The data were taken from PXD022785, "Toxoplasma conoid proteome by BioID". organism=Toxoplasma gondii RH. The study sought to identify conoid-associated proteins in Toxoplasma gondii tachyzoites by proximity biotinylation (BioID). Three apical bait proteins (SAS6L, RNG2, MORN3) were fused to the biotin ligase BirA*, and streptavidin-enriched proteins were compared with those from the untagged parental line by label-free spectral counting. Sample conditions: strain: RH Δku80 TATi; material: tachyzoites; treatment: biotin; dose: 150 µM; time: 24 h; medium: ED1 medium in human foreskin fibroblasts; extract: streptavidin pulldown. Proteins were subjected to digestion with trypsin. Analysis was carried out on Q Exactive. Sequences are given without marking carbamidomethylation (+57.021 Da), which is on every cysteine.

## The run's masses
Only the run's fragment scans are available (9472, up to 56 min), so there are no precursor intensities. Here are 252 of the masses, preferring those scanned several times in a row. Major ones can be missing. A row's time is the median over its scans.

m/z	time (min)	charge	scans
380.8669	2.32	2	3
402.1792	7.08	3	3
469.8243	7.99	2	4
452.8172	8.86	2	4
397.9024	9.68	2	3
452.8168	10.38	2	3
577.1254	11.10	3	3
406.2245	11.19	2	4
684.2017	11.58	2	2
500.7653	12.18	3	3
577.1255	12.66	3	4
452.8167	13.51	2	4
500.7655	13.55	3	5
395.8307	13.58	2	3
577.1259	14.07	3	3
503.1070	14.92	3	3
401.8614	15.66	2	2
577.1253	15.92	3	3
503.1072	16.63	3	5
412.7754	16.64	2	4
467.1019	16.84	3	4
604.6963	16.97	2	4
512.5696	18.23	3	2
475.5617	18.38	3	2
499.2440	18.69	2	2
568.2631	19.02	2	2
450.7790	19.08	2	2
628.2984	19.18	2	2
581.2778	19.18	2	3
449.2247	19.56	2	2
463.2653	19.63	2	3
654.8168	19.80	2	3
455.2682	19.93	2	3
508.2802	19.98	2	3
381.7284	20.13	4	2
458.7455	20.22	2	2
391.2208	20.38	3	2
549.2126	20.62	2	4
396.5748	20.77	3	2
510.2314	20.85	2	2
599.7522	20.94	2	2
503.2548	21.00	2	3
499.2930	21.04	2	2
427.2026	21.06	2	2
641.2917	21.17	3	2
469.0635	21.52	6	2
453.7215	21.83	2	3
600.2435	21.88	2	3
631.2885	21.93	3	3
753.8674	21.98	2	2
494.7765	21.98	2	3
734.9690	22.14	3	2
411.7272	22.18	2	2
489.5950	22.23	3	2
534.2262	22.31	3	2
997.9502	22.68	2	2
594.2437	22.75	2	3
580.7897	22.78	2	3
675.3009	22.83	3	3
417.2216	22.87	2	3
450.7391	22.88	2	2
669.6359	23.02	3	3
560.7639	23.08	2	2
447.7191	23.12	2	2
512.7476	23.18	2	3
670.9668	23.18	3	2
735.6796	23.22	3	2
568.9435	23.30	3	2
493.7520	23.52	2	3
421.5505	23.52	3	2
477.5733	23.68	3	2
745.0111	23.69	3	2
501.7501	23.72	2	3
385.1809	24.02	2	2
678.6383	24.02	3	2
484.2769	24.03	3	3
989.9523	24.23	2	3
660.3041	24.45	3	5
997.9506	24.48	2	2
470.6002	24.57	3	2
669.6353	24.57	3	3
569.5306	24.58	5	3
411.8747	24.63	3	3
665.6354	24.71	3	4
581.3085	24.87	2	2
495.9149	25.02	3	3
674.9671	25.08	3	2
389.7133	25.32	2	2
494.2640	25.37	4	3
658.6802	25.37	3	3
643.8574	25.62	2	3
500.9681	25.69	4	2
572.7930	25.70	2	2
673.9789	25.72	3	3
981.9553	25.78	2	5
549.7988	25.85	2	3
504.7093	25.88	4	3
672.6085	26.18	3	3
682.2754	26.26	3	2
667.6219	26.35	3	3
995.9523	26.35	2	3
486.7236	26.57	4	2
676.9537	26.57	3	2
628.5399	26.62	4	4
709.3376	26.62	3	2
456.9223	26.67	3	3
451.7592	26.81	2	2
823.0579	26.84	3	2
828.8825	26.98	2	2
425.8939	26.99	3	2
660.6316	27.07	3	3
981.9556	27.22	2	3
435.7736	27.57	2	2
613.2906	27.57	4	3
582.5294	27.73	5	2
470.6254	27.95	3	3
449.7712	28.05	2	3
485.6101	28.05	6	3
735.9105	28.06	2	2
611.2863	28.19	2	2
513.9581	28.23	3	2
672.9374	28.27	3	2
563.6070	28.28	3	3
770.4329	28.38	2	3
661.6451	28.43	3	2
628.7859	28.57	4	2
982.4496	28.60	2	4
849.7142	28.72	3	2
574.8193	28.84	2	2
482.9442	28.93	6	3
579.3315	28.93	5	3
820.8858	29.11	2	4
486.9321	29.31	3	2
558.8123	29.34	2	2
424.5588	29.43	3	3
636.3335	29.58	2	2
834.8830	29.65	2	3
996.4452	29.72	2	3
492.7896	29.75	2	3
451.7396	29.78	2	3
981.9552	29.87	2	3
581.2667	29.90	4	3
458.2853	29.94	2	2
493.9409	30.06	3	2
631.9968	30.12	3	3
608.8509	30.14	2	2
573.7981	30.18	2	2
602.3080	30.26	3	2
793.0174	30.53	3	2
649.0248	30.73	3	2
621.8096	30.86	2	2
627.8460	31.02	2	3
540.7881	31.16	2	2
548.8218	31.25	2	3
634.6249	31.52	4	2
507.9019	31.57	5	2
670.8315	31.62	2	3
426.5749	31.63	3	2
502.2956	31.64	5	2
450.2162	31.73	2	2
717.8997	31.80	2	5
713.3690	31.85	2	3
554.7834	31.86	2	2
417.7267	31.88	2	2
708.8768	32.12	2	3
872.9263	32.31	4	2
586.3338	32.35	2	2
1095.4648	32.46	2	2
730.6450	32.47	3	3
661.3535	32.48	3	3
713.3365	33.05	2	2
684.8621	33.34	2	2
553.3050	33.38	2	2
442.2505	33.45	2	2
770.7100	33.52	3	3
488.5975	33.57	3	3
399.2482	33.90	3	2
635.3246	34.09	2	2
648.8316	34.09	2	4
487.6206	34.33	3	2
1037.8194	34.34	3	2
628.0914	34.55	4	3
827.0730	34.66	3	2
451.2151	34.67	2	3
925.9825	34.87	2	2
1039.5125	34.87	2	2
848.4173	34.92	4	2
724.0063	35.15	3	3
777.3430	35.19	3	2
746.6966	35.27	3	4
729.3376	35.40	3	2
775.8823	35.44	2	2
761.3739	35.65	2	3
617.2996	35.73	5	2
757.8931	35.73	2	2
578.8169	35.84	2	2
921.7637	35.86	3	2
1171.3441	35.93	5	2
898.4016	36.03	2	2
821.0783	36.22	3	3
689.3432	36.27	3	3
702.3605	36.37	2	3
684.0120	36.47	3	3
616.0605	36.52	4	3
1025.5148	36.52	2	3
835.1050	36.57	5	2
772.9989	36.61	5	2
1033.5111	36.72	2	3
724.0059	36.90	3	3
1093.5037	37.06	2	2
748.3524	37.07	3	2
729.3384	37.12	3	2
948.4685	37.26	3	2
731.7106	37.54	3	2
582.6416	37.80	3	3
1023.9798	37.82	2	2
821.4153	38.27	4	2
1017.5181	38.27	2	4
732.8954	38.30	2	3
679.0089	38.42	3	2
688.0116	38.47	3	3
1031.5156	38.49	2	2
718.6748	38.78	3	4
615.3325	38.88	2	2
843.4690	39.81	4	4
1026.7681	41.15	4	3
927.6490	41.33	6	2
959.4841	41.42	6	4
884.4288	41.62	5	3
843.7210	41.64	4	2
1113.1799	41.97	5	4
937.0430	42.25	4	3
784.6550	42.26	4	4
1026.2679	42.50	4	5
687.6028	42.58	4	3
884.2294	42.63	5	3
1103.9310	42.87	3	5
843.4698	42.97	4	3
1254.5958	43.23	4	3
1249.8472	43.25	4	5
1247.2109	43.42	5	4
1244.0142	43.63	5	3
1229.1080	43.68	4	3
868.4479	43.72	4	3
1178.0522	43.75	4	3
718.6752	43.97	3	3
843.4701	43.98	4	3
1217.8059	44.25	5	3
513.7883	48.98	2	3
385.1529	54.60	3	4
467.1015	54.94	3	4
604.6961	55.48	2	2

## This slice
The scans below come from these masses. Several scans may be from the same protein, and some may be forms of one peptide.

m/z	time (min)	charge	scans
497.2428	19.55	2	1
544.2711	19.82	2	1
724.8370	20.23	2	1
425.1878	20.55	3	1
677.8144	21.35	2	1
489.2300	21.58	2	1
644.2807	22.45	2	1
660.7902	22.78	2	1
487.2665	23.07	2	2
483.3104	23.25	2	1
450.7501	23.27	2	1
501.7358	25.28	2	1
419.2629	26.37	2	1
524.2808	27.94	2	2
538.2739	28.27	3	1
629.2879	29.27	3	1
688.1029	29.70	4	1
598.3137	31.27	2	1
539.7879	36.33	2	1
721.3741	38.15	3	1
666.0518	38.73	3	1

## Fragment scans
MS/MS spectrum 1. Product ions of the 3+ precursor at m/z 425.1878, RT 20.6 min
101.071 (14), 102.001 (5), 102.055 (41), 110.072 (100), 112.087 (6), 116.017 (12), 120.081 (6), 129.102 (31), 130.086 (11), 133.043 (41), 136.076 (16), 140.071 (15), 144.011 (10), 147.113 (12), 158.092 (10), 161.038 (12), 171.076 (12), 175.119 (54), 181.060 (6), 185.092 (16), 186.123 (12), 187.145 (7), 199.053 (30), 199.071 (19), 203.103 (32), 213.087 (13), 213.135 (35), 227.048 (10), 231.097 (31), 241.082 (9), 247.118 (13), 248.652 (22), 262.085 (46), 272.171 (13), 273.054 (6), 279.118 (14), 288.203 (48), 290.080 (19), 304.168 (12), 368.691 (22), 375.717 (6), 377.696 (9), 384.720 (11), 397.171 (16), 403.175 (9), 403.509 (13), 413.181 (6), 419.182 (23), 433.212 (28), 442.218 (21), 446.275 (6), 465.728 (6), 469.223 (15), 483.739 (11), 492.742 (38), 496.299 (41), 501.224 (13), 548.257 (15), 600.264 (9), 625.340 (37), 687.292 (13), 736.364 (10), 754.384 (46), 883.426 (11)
Hits:
* CETEEEAHLR	secure, 99%
Protein: Hydrolase, NUDIX family protein (BN1205_084200, B9PTF5)
Peak identities: 110.072 -> immonium H, 175.119 -> y1, 288.203 -> y2, 262.085 -> a2, 754.384 -> y6, 102.055 -> immonium E, 496.299 -> y4, 133.043 -> a1, 492.742 -> y8 2+, 625.340 -> y5, 213.135 -> y3 2+, 203.103 -> int(ET-CO), 231.097 -> int(ET), 433.212 -> y7-H2O 2+, 419.182 -> parent-H2O 3+, 248.652 -> y4 2+, 368.691 -> y6-H2O 2+, 442.218 -> y7 2+, 290.080 -> b2, 548.257 -> y9-H2O 2+, 213.087 -> int(ET-H2O), 304.168 -> y5-H2O 2+, 883.426 -> y7, 483.739 -> y8-H2O 2+, 158.092 -> y1-NH3, 377.696 -> y6 2+, 112.087 -> immonium R-NH3

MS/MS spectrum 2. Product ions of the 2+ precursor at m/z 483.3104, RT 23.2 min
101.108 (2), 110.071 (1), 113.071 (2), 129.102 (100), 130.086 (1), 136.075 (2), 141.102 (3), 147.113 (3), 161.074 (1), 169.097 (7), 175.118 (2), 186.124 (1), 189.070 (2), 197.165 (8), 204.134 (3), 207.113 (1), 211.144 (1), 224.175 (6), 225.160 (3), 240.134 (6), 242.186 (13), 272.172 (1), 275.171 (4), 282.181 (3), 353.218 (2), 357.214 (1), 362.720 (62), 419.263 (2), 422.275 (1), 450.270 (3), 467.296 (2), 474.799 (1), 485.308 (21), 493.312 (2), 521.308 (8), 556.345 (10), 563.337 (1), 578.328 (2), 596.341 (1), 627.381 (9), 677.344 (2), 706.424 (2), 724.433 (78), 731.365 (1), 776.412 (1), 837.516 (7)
Hits:
* KLPAAPLAGK	secure, 99%
Protein: 60S ribosomal protein L7a (BN1205_073140, B9PKF7)
Peak identities: 129.102 -> y1-H2O, 724.433 -> y8, 362.720 -> y8 2+, 485.308 -> y5, 242.186 -> b2, 556.345 -> y6, 627.381 -> y7, 521.308 -> int(PAAPLA), 169.097 -> int(PA), 837.516 -> y9, 224.175 -> b2-H2O, 240.134 -> int(PAA), 275.171 -> y3, 450.270 -> int(PAAPL), 225.160 -> b2-NH3, 141.102 -> int(PA-CO), 204.134 -> y2, 147.113 -> y1, 282.181 -> int(LPA), 101.108 -> a1, 419.263 -> y9 2+, 353.218 -> int(LPAA), 130.086 -> y1-NH3, 211.144 -> int(LP), 474.799 -> parent-NH3 2+, 186.124 -> y2-H2O

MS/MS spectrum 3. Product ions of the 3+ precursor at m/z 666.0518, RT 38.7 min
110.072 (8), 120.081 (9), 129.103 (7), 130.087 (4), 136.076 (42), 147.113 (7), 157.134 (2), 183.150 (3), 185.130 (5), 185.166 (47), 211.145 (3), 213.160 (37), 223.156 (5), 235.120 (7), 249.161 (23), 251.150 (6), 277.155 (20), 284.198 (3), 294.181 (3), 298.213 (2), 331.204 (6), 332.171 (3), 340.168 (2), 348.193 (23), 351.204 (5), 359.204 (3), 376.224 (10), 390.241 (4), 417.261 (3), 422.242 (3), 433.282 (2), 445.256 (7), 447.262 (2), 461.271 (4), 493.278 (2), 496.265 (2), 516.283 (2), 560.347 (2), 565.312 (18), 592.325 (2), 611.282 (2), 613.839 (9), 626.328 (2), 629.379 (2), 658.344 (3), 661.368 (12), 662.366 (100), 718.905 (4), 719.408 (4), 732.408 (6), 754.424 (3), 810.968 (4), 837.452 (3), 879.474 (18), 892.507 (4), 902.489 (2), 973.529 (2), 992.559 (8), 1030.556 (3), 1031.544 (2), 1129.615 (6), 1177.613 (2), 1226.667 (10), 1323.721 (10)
Hits:
* VLYLALPPHIFAPAAAGFK	secure, 99%
Protein: Glucose-6-phosphate 1-dehydrogenase (BN1205_013670, A0A0F7USN9)
Peak identities: 662.366 -> y13 2+, 185.166 -> a2, 136.076 -> immonium Y, 213.160 -> b2, 348.193 -> int(YLA), 277.155 -> y2-NH3, 879.474 -> y9, 565.312 -> y11 2+, 661.368 -> y7, 376.224 -> b3, 1226.667 -> y12, 1323.721 -> y13, 120.081 -> immonium F, 613.839 -> y12 2+, 992.559 -> y10, 110.072 -> immonium H, 147.113 -> y1, 235.120 -> int(PH), 129.103 -> y1-H2O, 445.256 -> int(LPPH), 732.408 -> y8, 251.150 -> int(HI), 1129.615 -> y11, 351.204 -> y3, 223.156 -> int(HI-CO), 185.130 -> int(LA), 390.241 -> int(LYL), 892.507 -> y17 2+, 810.968 -> y16 2+, 719.408 -> y14 2+ M+1, 130.087 -> y1-NH3, 718.905 -> y14 2+, 183.150 -> int(LP-CO), 422.242 -> y4, 294.181 -> y2, 754.424 -> y15 2+, 332.171 -> int(PPH), 211.145 -> int(LP), 493.278 -> y5, 560.347 -> b5, 592.325 -> int(PPHIF), 298.213 -> int(LAL), 157.134 -> int(LA-CO)

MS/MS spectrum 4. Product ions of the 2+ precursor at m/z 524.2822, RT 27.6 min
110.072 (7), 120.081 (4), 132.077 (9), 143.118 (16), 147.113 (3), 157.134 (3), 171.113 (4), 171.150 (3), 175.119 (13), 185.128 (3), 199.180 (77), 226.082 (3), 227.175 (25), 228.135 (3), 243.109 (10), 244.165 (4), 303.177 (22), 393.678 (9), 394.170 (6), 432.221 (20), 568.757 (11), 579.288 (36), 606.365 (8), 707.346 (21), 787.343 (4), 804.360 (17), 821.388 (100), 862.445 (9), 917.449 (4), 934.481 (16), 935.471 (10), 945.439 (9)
Hits:
* LLNQFEQR	secure, 99%
Protein: Glucose-6-phosphate 1-dehydrogenase (BN1205_013670, A0A0F7USN9)
Peak identities: 821.388 -> y6, 199.180 -> a2, 579.288 -> y4, 227.175 -> b2, 303.177 -> y2, 707.346 -> y5, 432.221 -> y3, 804.360 -> y6-NH3, 934.481 -> y7, 175.119 -> y1, 243.109 -> int(NQ), 120.081 -> immonium F, 917.449 -> y7-NH3, 228.135 -> int(LN)

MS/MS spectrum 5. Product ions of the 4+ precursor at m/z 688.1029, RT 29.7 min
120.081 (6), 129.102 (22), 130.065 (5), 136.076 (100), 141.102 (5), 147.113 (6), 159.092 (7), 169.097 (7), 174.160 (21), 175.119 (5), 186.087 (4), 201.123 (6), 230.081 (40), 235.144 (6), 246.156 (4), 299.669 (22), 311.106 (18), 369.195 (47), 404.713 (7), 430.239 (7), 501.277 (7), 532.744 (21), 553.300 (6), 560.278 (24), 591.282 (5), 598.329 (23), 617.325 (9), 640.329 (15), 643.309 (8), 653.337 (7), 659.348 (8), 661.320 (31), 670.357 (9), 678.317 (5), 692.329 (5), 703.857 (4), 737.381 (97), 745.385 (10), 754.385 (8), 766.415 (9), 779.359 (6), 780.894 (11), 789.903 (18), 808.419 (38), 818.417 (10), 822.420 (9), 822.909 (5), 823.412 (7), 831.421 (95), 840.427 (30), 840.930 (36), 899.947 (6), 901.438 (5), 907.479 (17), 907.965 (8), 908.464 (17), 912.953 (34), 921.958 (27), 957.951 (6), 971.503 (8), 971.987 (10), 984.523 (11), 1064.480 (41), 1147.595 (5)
Hits:
* VRVPAQDFAPHSTTATYVAPSTSFAK	secure, 99%
Protein: Uncharacterized protein (BN1205_107370, B6KR92)
Peak identities: 136.076 -> immonium Y, 737.381 -> y7, 831.421 -> b16-H2O 2+, 369.195 -> y7 2+, 808.419 -> y8, 840.930 -> b16 2+ M+1, 912.953 -> b17-H2O 2+, 840.427 -> b16 2+, 921.958 -> b17 2+, 129.102 -> y1-H2O, 789.903 -> b15 2+, 907.479 -> y9, 640.329 -> y6, 984.523 -> b9, 780.894 -> b15-H2O 2+, 745.385 -> b14-H2O 2+, 766.415 -> b7, 754.385 -> b14 2+, 169.097 -> int(PA), 404.713 -> y8 2+, 653.337 -> b12 2+, 120.081 -> b2-NH3 2+, 553.300 -> y5, 201.123 -> y2-NH3, 147.113 -> y1, 141.102 -> int(PA-CO), 703.857 -> b13 2+

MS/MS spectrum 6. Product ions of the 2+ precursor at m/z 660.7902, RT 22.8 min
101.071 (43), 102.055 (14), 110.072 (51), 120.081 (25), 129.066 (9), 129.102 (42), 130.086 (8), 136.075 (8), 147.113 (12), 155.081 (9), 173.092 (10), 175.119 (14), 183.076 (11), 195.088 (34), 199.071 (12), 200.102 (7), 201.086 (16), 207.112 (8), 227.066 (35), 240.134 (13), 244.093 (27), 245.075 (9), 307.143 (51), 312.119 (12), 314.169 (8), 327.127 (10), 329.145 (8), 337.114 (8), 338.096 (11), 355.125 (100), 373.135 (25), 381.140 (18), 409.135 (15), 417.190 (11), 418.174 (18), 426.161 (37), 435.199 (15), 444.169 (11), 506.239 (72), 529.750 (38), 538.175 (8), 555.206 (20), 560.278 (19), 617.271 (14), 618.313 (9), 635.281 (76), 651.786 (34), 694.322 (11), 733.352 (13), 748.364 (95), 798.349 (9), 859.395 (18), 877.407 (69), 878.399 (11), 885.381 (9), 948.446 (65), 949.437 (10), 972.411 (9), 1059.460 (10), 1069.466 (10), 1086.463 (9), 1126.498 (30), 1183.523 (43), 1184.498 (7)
Hits:
* EDQAELEAQCK	secure, 99%
Protein: 60S ribosomal protein L7a (BN1205_073140, B9PKF7)
Peak identities: 355.125 -> b3-H2O, 748.364 -> y6, 635.281 -> y5, 506.239 -> y4, 877.407 -> y7, 948.446 -> y8, 307.143 -> y2, 101.071 -> immonium Q, 129.102 -> y1-H2O, 529.750 -> y9-H2O 2+, 426.161 -> b4-H2O, 227.066 -> b2-H2O, 651.786 -> parent-H2O 2+, 244.093 -> int(DQ), 373.135 -> b3, 555.206 -> b5-H2O, 418.174 -> y3-NH3, 859.395 -> y7-H2O, 201.086 -> int(AE), 435.199 -> y3, 617.271 -> y5-H2O, 102.055 -> a1, 147.113 -> y1, 444.169 -> b4, 183.076 -> int(AE-H2O), 417.190 -> y3-H2O, 173.092 -> int(AE-CO), 245.075 -> b2, 130.086 -> y1-NH3, 329.145 -> int(QAE), 314.169 -> int(AEL), 200.102 -> int(QA)

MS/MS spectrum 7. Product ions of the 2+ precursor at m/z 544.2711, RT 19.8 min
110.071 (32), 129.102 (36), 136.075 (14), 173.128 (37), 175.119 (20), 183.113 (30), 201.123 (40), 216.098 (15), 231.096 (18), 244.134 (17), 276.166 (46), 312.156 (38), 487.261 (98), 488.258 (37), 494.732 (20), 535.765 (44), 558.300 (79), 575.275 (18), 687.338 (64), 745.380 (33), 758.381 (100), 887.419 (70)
Hits:
* VTEAEAPQSR	secure, 99%
Protein: HECT-domain (Ubiquitin-transferase) domain-containing protein (BN1205_085020, V4ZFJ6)
Peak identities: 758.381 -> y7, 487.261 -> y4, 558.300 -> y5, 887.419 -> y8, 687.338 -> y6, 535.765 -> parent-NH3 2+, 201.123 -> b2, 312.156 -> b3-H2O, 173.128 -> a2, 183.113 -> b2-H2O, 494.732 -> y9 2+, 175.119 -> y1, 231.096 -> int(TE), 216.098 -> int(QS)

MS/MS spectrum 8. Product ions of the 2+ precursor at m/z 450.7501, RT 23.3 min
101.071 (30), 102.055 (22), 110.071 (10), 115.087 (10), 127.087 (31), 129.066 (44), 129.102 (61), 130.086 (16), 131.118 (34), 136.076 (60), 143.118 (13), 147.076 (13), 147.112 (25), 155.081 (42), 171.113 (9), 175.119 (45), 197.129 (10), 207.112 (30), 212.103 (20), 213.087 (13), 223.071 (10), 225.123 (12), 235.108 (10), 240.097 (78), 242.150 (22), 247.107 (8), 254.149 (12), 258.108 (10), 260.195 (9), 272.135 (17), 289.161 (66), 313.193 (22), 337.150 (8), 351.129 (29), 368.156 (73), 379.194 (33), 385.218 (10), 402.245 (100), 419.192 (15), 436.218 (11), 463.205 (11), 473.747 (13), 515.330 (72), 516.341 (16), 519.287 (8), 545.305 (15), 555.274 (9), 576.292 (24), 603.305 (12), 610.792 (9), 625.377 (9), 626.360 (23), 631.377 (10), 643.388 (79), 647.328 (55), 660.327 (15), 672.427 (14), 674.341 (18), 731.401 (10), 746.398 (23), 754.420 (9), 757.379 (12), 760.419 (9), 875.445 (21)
Hits:
* EQQLLNR	probable, 95%
Protein: Eukaryotic translation initiation factor 3 subunit E (BN1205_020770, B6KDN0)
Peak identities: 402.245 -> y3, 643.388 -> y5, 240.097 -> b2-H2O, 368.156 -> b3-H2O, 515.330 -> y4, 289.161 -> y2, 175.119 -> y1, 101.071 -> immonium Q, 626.360 -> y5-NH3, 102.055 -> a1, 272.135 -> y2-NH3, 258.108 -> b2, 385.218 -> y3-NH3, 754.420 -> y6-NH3
Likely also present: GPVAIQCR/2 at m/z 450.74, with 155.081 -> b2, 254.149 -> b3, 463.205 -> y3, 576.292 -> y4, 647.328 -> y5, 746.398 -> y6

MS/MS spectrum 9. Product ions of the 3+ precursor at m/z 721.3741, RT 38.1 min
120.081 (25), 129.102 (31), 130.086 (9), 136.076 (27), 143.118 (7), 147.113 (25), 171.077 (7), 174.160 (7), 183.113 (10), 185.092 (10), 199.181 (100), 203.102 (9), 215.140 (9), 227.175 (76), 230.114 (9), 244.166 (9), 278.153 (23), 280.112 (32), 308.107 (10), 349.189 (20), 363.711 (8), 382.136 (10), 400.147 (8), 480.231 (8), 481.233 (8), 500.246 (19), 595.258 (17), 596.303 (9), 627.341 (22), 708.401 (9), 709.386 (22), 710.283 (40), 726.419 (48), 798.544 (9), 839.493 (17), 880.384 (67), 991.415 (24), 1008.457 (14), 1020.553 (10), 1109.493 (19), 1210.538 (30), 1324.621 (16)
Hits:
* ILASGANVILTTQGIDDMAMK	secure, 99%
Protein: T-complex protein 1 subunit alpha (BN1205_025520, B9PHJ9)
Peak identities: 199.181 -> a2, 227.175 -> b2, 880.384 -> y8, 726.419 -> b8, 710.283 -> y6, 129.102 -> y1-H2O, 1210.538 -> y11, 147.113 -> y1, 991.415 -> y9-NH3, 278.153 -> y2, 709.386 -> b8-NH3, 627.341 -> b7, 349.189 -> y3, 1109.493 -> y10, 595.258 -> y5, 839.493 -> b9, 1008.457 -> y9, 185.092 -> int(TT-H2O), 230.114 -> int(TQ), 203.102 -> int(TT), 708.401 -> b8-H2O, 130.086 -> y1-NH3, 215.140 -> int(LT), 480.231 -> y4

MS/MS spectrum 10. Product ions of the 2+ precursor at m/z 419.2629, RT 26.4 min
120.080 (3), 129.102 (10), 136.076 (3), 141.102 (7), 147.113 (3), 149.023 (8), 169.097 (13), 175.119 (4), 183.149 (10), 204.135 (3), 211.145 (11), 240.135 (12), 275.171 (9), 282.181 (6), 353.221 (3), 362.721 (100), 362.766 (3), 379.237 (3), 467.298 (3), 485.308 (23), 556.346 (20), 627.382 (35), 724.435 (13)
Against scan 2, the neutral mass is about 128.10 Da lighter. Recurring here: that scan's y1, y2, y3, y5, y6, y7, y8 and y8 2+.
Hits:
* LPAAPLAGK	secure, 99%
Protein: 60S ribosomal protein L7a (BN1205_073140, B9PKF7)
Peak identities: 362.721 -> y8 2+, 627.382 -> y7, 485.308 -> y5, 556.346 -> y6, 169.097 -> int(PA), 724.435 -> y8, 240.135 -> int(PAA), 211.145 -> b2, 183.149 -> a2, 129.102 -> y1-H2O, 275.171 -> y3, 141.102 -> int(PA-CO), 282.181 -> b3, 204.135 -> y2, 353.221 -> b4, 147.113 -> y1

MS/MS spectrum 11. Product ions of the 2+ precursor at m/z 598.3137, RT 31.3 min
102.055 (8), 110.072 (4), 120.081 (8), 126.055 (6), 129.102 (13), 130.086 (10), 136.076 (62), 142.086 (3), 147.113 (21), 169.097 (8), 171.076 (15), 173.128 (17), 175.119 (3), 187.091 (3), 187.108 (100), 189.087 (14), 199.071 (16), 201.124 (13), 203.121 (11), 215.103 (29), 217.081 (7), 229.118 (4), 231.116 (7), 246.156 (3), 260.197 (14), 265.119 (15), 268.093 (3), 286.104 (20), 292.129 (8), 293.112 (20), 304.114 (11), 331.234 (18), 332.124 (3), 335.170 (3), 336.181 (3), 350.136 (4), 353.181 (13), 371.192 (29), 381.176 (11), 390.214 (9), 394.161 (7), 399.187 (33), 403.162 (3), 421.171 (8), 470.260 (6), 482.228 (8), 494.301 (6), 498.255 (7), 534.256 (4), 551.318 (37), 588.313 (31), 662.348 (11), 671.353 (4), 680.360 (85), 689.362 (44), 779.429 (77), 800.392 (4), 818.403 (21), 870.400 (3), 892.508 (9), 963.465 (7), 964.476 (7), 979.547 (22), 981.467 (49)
Hits:
* ESSLVEGYALK	secure, 99%
Protein: T-complex protein 1 subunit alpha (BN1205_025520, B9PHJ9)
Peak identities: 680.360 -> y6, 779.429 -> y7, 136.076 -> immonium Y, 551.318 -> y5, 399.187 -> b4-H2O, 979.547 -> y9, 147.113 -> y1, 286.104 -> b3-H2O, 331.234 -> y3, 173.128 -> int(SL-CO), 199.071 -> b2-H2O, 260.197 -> y2, 189.087 -> a2, 201.124 -> int(SL), 129.102 -> y1-H2O, 304.114 -> b3, 662.348 -> y6-H2O, 130.086 -> y1-NH3, 892.508 -> y8, 390.214 -> y7 2+, 421.171 -> int(EGYA), 102.055 -> a1, 292.129 -> int(GYA), 498.255 -> b5-H2O, 217.081 -> b2, 494.301 -> y4, 350.136 -> int(EGY), 229.118 -> int(VE), 332.124 -> int(EGY-H2O)

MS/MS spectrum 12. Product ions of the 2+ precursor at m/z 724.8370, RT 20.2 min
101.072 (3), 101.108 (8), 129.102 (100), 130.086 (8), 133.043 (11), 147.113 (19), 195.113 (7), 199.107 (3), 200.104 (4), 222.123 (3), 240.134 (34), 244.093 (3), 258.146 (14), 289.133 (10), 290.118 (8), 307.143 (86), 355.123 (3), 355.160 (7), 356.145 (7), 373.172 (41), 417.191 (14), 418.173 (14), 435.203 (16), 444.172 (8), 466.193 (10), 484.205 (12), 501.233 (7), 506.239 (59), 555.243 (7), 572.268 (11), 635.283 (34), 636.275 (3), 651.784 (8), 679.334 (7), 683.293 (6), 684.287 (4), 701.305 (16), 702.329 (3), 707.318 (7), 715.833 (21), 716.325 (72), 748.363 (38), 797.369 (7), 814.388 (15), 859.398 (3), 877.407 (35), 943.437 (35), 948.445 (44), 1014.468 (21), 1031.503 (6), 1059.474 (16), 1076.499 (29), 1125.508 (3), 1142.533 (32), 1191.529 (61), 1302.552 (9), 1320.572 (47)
Against scan 6, this peptide measures about 128.09 Da heavier. Recurring here: that scan's y1, y2, y3, y4, y5, y6, y7 and y8. Shifted by that mass: that scan's b2 to 373.172 (b3 here), b3 to 501.233 (b4 here), b4 to 572.268 (b5 here).
Hits:
* KEDQAELEAQCK	secure, 99%
Protein: 60S ribosomal protein L7a (BN1205_073140, B9PKF7)
Peak identities: 129.102 -> y1-H2O, 307.143 -> y2, 716.325 -> parent-NH3 2+, 1191.529 -> y10, 506.239 -> y4, 1320.572 -> y11, 948.445 -> y8, 373.172 -> b3, 748.363 -> y6, 877.407 -> y7, 943.437 -> b8, 635.283 -> y5, 240.134 -> b2-H2O, 1142.533 -> b10, 1076.499 -> y9, 1014.468 -> b9, 715.833 -> parent-H2O 2+, 147.113 -> y1, 701.305 -> b6, 435.203 -> y3, 1059.474 -> y9-NH3, 814.388 -> b7, 418.173 -> y3-NH3, 258.146 -> b2, 417.191 -> y3-H2O, 484.205 -> b4-NH3, 133.043 -> immonium C(cam), 572.268 -> b5, 289.133 -> y2-H2O, 1302.552 -> b11, 290.118 -> y2-NH3, 130.086 -> y1-NH3, 444.172 -> int(EDQA), 101.108 -> a1, 651.784 -> b11 2+, 555.243 -> b5-NH3, 501.233 -> b4, 797.369 -> b7-NH3, 356.145 -> b3-NH3, 355.160 -> b3-H2O, 683.293 -> b6-H2O, 684.287 -> b6-NH3, 200.104 -> int(QA), 1125.508 -> b10-NH3, 859.398 -> y7-H2O, 244.093 -> int(DQ), 101.072 -> immonium Q

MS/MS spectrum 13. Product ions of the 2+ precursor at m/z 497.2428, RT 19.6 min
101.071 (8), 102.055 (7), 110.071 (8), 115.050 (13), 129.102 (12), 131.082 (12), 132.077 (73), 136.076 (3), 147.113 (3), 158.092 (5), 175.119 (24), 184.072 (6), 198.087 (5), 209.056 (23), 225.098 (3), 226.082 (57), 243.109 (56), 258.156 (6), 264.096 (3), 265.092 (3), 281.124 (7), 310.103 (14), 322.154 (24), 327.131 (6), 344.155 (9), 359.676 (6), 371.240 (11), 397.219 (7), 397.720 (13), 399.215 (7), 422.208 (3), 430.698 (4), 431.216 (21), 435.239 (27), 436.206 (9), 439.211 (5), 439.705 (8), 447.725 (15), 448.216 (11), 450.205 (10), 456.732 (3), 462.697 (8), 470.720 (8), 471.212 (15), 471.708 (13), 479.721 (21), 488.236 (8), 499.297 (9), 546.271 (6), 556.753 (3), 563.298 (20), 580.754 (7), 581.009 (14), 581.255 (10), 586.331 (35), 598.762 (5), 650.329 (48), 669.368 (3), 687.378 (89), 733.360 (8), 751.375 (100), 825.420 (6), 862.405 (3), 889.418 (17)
Hits:
* NQTSQLM[+15.9949]R	secure, 99%
Protein: 60S ribosomal protein L7a (BN1205_073140, B9PKF7)
Peak identities: 751.375 -> y6, 687.378 -> y6-CH4SO, 226.082 -> b2-NH3, 243.109 -> b2, 650.329 -> y5, 586.331 -> y5-CH4SO, 435.239 -> y3, 175.119 -> y1, 322.154 -> y2, 431.216 -> y7-H2O 2+, 563.298 -> y4, 371.240 -> y3-CH4SO, 344.155 -> b3, 499.297 -> y4-CH4SO, 488.236 -> parent-H2O 2+, 733.360 -> y6-H2O, 101.071 -> immonium Q, 327.131 -> b3-NH3, 258.156 -> y2-CH4SO, 546.271 -> y4-NH3, 158.092 -> y1-NH3, 225.098 -> b2-H2O, 862.405 -> y7-NH3

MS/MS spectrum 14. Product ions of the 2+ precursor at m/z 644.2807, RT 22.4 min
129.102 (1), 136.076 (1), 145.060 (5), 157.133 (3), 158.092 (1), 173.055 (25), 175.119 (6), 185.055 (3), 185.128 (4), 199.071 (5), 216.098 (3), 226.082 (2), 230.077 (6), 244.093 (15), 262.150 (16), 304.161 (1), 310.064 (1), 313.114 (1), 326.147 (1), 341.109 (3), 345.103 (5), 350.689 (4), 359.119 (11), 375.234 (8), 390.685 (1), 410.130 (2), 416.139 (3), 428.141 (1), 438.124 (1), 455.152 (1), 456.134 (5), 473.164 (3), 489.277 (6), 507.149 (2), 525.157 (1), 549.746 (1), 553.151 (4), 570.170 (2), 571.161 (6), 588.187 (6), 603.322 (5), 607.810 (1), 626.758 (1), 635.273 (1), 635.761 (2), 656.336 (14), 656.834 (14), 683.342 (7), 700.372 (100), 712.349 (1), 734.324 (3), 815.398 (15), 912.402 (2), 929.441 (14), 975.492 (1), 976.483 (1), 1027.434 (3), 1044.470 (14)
Hits:
* DGADNDPNNLSR	secure, 99%
Protein: S1 RNA-binding domain containing protein (BN1205_009410, B9PVI9)
Peak identities: 700.372 -> y6, 173.055 -> b2, 262.150 -> y2, 244.093 -> b3, 815.398 -> y7, 929.441 -> y8, 1044.470 -> y9, 359.119 -> b4, 375.234 -> y3, 683.342 -> y6-NH3, 571.161 -> b6-NH3, 588.187 -> b6, 175.119 -> y1, 230.077 -> int(DN), 489.277 -> y4, 603.322 -> y5, 456.134 -> b5-NH3, 145.060 -> a2, 345.103 -> int(DND), 350.689 -> y6 2+, 216.098 -> a3, 1027.434 -> y9-NH3, 473.164 -> b5, 341.109 -> b4-H2O, 416.139 -> int(ADND), 226.082 -> b3-H2O, 635.761 -> parent-NH3 2+, 455.152 -> b5-H2O, 635.273 -> parent-H2O 2+, 326.147 -> int(PNN), 158.092 -> y1-NH3, 549.746 -> y10-NH3 2+

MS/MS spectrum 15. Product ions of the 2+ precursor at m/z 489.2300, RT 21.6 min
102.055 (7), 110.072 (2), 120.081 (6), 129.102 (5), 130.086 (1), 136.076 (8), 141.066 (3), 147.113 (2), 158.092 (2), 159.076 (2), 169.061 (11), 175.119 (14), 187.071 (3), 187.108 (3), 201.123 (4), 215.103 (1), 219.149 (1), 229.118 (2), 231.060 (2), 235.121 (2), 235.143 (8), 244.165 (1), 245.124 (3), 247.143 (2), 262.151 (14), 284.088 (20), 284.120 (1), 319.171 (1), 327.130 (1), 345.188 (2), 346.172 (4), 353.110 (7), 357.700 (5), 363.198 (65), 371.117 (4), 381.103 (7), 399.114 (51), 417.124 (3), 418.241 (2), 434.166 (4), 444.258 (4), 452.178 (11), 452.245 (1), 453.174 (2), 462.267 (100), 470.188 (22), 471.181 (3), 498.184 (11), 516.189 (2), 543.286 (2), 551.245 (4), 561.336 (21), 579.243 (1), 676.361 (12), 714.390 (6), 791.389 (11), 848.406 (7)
Hits:
* EGDDVVTSR	secure, 99%
Protein: Eukaryotic translation initiation factor 3 subunit E (BN1205_020770, B6KDN0)
Peak identities: 462.267 -> y4, 363.198 -> y3, 399.114 -> b4-H2O, 561.336 -> y5, 284.088 -> b3-H2O, 175.119 -> y1, 262.151 -> y2, 676.361 -> y6, 498.184 -> b5-H2O, 791.389 -> y7, 169.061 -> b2-H2O, 102.055 -> a1, 848.406 -> y8, 444.258 -> y4-H2O, 201.123 -> int(VT), 346.172 -> y3-NH3, 245.124 -> y2-NH3, 417.124 -> b4, 187.071 -> b2, 187.108 -> int(DV-CO), 159.076 -> a2, 231.060 -> int(DD), 345.188 -> y3-H2O, 516.189 -> b5, 158.092 -> y1-NH3, 215.103 -> int(DV)

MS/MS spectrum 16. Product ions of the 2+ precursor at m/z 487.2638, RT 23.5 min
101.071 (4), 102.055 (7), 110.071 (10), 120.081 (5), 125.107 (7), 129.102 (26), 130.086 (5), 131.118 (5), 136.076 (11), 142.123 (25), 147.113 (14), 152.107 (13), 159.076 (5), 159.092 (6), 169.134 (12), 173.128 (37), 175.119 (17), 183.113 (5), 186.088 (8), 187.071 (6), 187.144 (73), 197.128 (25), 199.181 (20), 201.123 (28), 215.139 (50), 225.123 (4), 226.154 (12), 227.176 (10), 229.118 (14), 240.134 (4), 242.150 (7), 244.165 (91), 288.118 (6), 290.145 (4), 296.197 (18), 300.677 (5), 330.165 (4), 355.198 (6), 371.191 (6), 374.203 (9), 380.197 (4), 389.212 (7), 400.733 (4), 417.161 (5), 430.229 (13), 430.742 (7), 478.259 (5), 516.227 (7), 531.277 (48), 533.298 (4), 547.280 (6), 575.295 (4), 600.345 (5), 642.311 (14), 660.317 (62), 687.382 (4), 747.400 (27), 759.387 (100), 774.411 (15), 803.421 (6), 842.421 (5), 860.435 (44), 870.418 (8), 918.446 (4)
Hits:
* LTVETGEPK	secure, 99%
Protein: Elongation factor G, mitochondrial (BN1205_074200, V4YV42)
Peak identities: 759.387 -> y7, 244.165 -> y2, 187.144 -> a2, 660.317 -> y6, 215.139 -> b2, 531.277 -> y5, 860.435 -> y8, 173.128 -> int(TV-CO), 201.123 -> int(TV), 129.102 -> y1-H2O, 197.128 -> b2-H2O, 296.197 -> b3-H2O, 229.118 -> int(VE), 642.311 -> y6-H2O, 147.113 -> y1, 430.229 -> y4, 226.154 -> y2-H2O, 102.055 -> immonium E, 371.191 -> y7-H2O 2+, 355.198 -> y3-H2O, 187.071 -> int(GE), 288.118 -> int(ETG), 130.086 -> y1-NH3, 183.113 -> int(TV-H2O), 159.076 -> int(TG), 417.161 -> int(ETGE), 842.421 -> y8-H2O, 478.259 -> parent-H2O 2+, 330.165 -> int(TVE), 380.197 -> y7 2+

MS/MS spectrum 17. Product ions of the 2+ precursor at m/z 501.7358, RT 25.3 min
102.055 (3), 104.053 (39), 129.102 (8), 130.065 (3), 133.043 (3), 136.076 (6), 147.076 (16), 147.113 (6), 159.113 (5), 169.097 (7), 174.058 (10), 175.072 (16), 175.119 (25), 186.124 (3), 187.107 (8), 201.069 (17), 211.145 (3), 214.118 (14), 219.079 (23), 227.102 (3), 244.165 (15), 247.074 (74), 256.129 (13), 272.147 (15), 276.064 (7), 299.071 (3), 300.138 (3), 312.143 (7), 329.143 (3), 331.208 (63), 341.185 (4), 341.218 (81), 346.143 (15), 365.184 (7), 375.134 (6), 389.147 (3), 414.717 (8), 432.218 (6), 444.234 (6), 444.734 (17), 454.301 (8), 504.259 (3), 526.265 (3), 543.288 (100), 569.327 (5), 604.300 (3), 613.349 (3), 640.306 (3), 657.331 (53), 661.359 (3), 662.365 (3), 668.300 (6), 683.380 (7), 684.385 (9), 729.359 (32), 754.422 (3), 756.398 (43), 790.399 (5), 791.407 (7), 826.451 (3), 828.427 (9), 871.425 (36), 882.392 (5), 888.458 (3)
Hits:
* MDVNPDGVR	secure, 99%
Protein: Glucose-6-phosphate 1-dehydrogenase (BN1205_013670, A0A0F7USN9)
Peak identities: 543.288 -> y5, 247.074 -> b2, 331.208 -> y3, 657.331 -> y6, 756.398 -> y7, 104.053 -> immonium M, 871.425 -> y8, 175.119 -> y1, 219.079 -> a2, 272.147 -> y5 2+, 346.143 -> b3, 214.118 -> int(VN), 329.143 -> int(DVN), 640.306 -> y6-NH3, 526.265 -> y5-NH3, 186.124 -> int(VN-CO)
Likely also present: SSVCDIPPK/2 at m/z 501.75, with 147.113 -> y1, 175.072 -> b2, 244.165 -> y2, 341.218 -> y3, 454.301 -> y4, 569.327 -> y5, 729.359 -> y6, 828.427 -> y7

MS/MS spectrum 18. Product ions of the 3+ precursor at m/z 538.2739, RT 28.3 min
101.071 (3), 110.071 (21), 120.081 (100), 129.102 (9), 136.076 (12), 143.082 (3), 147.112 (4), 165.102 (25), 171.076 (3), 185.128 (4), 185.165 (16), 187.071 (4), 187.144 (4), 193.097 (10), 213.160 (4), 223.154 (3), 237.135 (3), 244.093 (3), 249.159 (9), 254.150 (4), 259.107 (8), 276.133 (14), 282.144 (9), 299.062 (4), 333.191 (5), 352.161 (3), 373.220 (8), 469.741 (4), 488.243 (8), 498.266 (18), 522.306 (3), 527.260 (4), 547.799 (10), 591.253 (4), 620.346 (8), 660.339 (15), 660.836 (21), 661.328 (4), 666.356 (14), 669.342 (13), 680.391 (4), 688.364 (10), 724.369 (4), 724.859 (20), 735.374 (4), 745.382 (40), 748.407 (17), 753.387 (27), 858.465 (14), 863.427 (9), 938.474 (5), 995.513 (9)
Hits:
* FQQDVHLGSLDRPT	secure, 99%
Protein: ER membrane protein complex subunit 3 (BN1205_025410, B9PHI9)
Peak identities: 120.081 -> immonium F, 745.382 -> y7, 110.071 -> immonium H, 660.836 -> y12-NH3 2+, 724.859 -> y13-NH3 2+, 498.266 -> y9 2+, 660.339 -> y12-H2O 2+, 276.133 -> b2, 858.465 -> y8, 669.342 -> y12 2+, 547.799 -> y10 2+, 688.364 -> y6, 373.220 -> y3, 259.107 -> b2-NH3, 488.243 -> y4, 724.369 -> y13-H2O 2+, 352.161 -> int(DVH), 244.093 -> int(QD), 237.135 -> int(VH), 101.071 -> immonium Q

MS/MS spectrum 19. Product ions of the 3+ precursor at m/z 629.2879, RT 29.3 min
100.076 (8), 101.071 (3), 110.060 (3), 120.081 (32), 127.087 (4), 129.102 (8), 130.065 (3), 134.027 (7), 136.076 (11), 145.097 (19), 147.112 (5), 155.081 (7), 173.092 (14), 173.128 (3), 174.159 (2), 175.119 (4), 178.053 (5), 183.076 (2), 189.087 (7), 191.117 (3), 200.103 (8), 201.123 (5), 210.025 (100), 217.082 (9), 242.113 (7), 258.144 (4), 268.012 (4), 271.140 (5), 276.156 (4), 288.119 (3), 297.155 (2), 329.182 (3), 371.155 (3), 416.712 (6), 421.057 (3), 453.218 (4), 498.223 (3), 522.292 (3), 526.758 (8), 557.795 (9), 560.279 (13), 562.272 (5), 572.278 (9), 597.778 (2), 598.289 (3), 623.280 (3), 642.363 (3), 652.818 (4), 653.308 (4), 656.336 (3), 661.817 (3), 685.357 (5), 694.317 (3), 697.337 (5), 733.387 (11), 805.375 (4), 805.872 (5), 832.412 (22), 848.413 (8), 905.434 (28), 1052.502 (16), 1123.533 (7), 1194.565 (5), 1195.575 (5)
Hits: unknown

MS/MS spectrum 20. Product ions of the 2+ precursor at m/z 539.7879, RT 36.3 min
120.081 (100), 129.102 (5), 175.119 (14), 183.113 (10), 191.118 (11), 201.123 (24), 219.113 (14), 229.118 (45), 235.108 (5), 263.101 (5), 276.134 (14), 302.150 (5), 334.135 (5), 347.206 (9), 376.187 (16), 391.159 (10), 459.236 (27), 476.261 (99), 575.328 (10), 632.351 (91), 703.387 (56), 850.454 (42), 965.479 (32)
Hits:
* IDFAGVPGFR	secure, 99%
Protein: Glucose-6-phosphate 1-dehydrogenase (BN1205_013670, A0A0F7USN9)
Peak identities: 120.081 -> immonium F, 476.261 -> y4, 632.351 -> y6, 703.387 -> y7, 229.118 -> b2, 850.454 -> y8, 965.479 -> y9, 459.236 -> y4-NH3, 201.123 -> a2, 376.187 -> b3, 276.134 -> int(FAG), 219.113 -> int(FA), 175.119 -> y1, 191.118 -> int(FA-CO), 575.328 -> y5, 391.159 -> int(DFAG), 235.108 -> int(DF-CO), 302.150 -> int(PGF), 263.101 -> int(DF)

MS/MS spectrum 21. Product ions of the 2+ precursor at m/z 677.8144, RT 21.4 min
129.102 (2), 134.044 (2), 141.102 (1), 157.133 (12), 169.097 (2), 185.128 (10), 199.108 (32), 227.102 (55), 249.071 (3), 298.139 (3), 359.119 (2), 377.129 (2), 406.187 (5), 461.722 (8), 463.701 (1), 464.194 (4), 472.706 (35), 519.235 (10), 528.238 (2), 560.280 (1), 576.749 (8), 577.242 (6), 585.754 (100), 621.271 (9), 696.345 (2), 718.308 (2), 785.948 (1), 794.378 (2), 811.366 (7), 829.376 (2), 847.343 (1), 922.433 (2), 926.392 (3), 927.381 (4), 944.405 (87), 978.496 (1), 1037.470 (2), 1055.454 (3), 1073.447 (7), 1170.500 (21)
Hits:
* IAPEPERGQQDD	secure, 99%
Protein: T-complex protein 1 subunit alpha (BN1205_025520, B9PHJ9)
Peak identities: 585.754 -> y10 2+, 944.405 -> y8, 227.102 -> int(PE), 472.706 -> y8 2+, 199.108 -> int(PE-CO), 1170.500 -> y10, 157.133 -> a2, 185.128 -> b2, 621.271 -> y11 2+, 576.749 -> y10-H2O 2+, 1073.447 -> y9, 577.242 -> y10-NH3 2+, 927.381 -> y8-NH3, 464.194 -> y8-NH3 2+, 249.071 -> y2, 298.139 -> int(APE), 926.392 -> y8-H2O, 718.308 -> y6, 377.129 -> y3, 169.097 -> int(AP), 359.119 -> y3-H2O, 134.044 -> y1, 463.701 -> y8-H2O 2+, 141.102 -> int(AP-CO), 978.496 -> b9, 847.343 -> y7

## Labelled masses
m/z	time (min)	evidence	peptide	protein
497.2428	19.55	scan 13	NQTSQLM[+15.9949]R	60S ribosomal protein L7a (B9PKF7)
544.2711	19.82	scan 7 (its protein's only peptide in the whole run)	VTEAEAPQSR	HECT-domain (Ubiquitin-transferase) domain-containing protein (V4ZFJ6) (rests on one peptide)
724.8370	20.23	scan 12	KEDQAELEAQCK	60S ribosomal protein L7a (B9PKF7)
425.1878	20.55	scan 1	CETEEEAHLR	Hydrolase, NUDIX family protein (B9PTF5)
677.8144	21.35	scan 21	IAPEPERGQQDD	T-complex protein 1 subunit alpha (B9PHJ9)
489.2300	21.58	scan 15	EGDDVVTSR	Eukaryotic translation initiation factor 3 subunit E (B6KDN0)
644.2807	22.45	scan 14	DGADNDPNNLSR	S1 RNA-binding domain containing protein (B9PVI9)
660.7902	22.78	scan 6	EDQAELEAQCK	60S ribosomal protein L7a (B9PKF7)
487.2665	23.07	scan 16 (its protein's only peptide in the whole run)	LTVETGEPK	Elongation factor G, mitochondrial (V4YV42) (rests on one peptide)
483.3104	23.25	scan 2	KLPAAPLAGK	60S ribosomal protein L7a (B9PKF7)
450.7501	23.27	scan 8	EQQLLNR	Eukaryotic translation initiation factor 3 subunit E (B6KDN0)
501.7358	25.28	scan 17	MDVNPDGVR	Glucose-6-phosphate 1-dehydrogenase (A0A0F7USN9)
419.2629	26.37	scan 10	LPAAPLAGK	60S ribosomal protein L7a (B9PKF7)
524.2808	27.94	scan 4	LLNQFEQR	Glucose-6-phosphate 1-dehydrogenase (A0A0F7USN9)
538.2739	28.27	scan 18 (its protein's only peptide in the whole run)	FQQDVHLGSLDRPT	ER membrane protein complex subunit 3 (B9PHI9) (rests on one peptide)
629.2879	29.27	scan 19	no label	-
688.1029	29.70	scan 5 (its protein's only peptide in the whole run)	VRVPAQDFAPHSTTATYVAPSTSFAK	Uncharacterized protein (B6KR92) (rests on one peptide)
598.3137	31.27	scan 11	ESSLVEGYALK	T-complex protein 1 subunit alpha (B9PHJ9)
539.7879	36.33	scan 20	IDFAGVPGFR	Glucose-6-phosphate 1-dehydrogenase (A0A0F7USN9)
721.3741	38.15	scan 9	ILASGANVILTTQGIDDMAMK	T-complex protein 1 subunit alpha (B9PHJ9)
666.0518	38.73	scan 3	VLYLALPPHIFAPAAAGFK	Glucose-6-phosphate 1-dehydrogenase (A0A0F7USN9)

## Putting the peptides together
- Scans 2, 6, 10, 12 and 13: 5 peptides of 60S ribosomal protein L7a (BN1205_073140, B9PKF7). These scans cover residues 20-29, 98-105 and 216-227 of its 276 residues.
- Scans 3, 4, 17 and 20: 4 peptides of Glucose-6-phosphate 1-dehydrogenase (BN1205_013670, A0A0F7USN9). These scans cover residues 128-135, 172-190, 403-412 and 455-463 of its 560 residues.
- Scans 8 and 15: 2 peptides of Eukaryotic translation initiation factor 3 subunit E (BN1205_020770, B6KDN0). These scans cover residues 290-296 and 526-534 of its 601 residues.
- Scans 9, 11 and 21: 3 peptides of T-complex protein 1 subunit alpha (BN1205_025520, B9PHJ9). These scans cover residues 205-215, 276-296 and 537-548 of its 548 residues.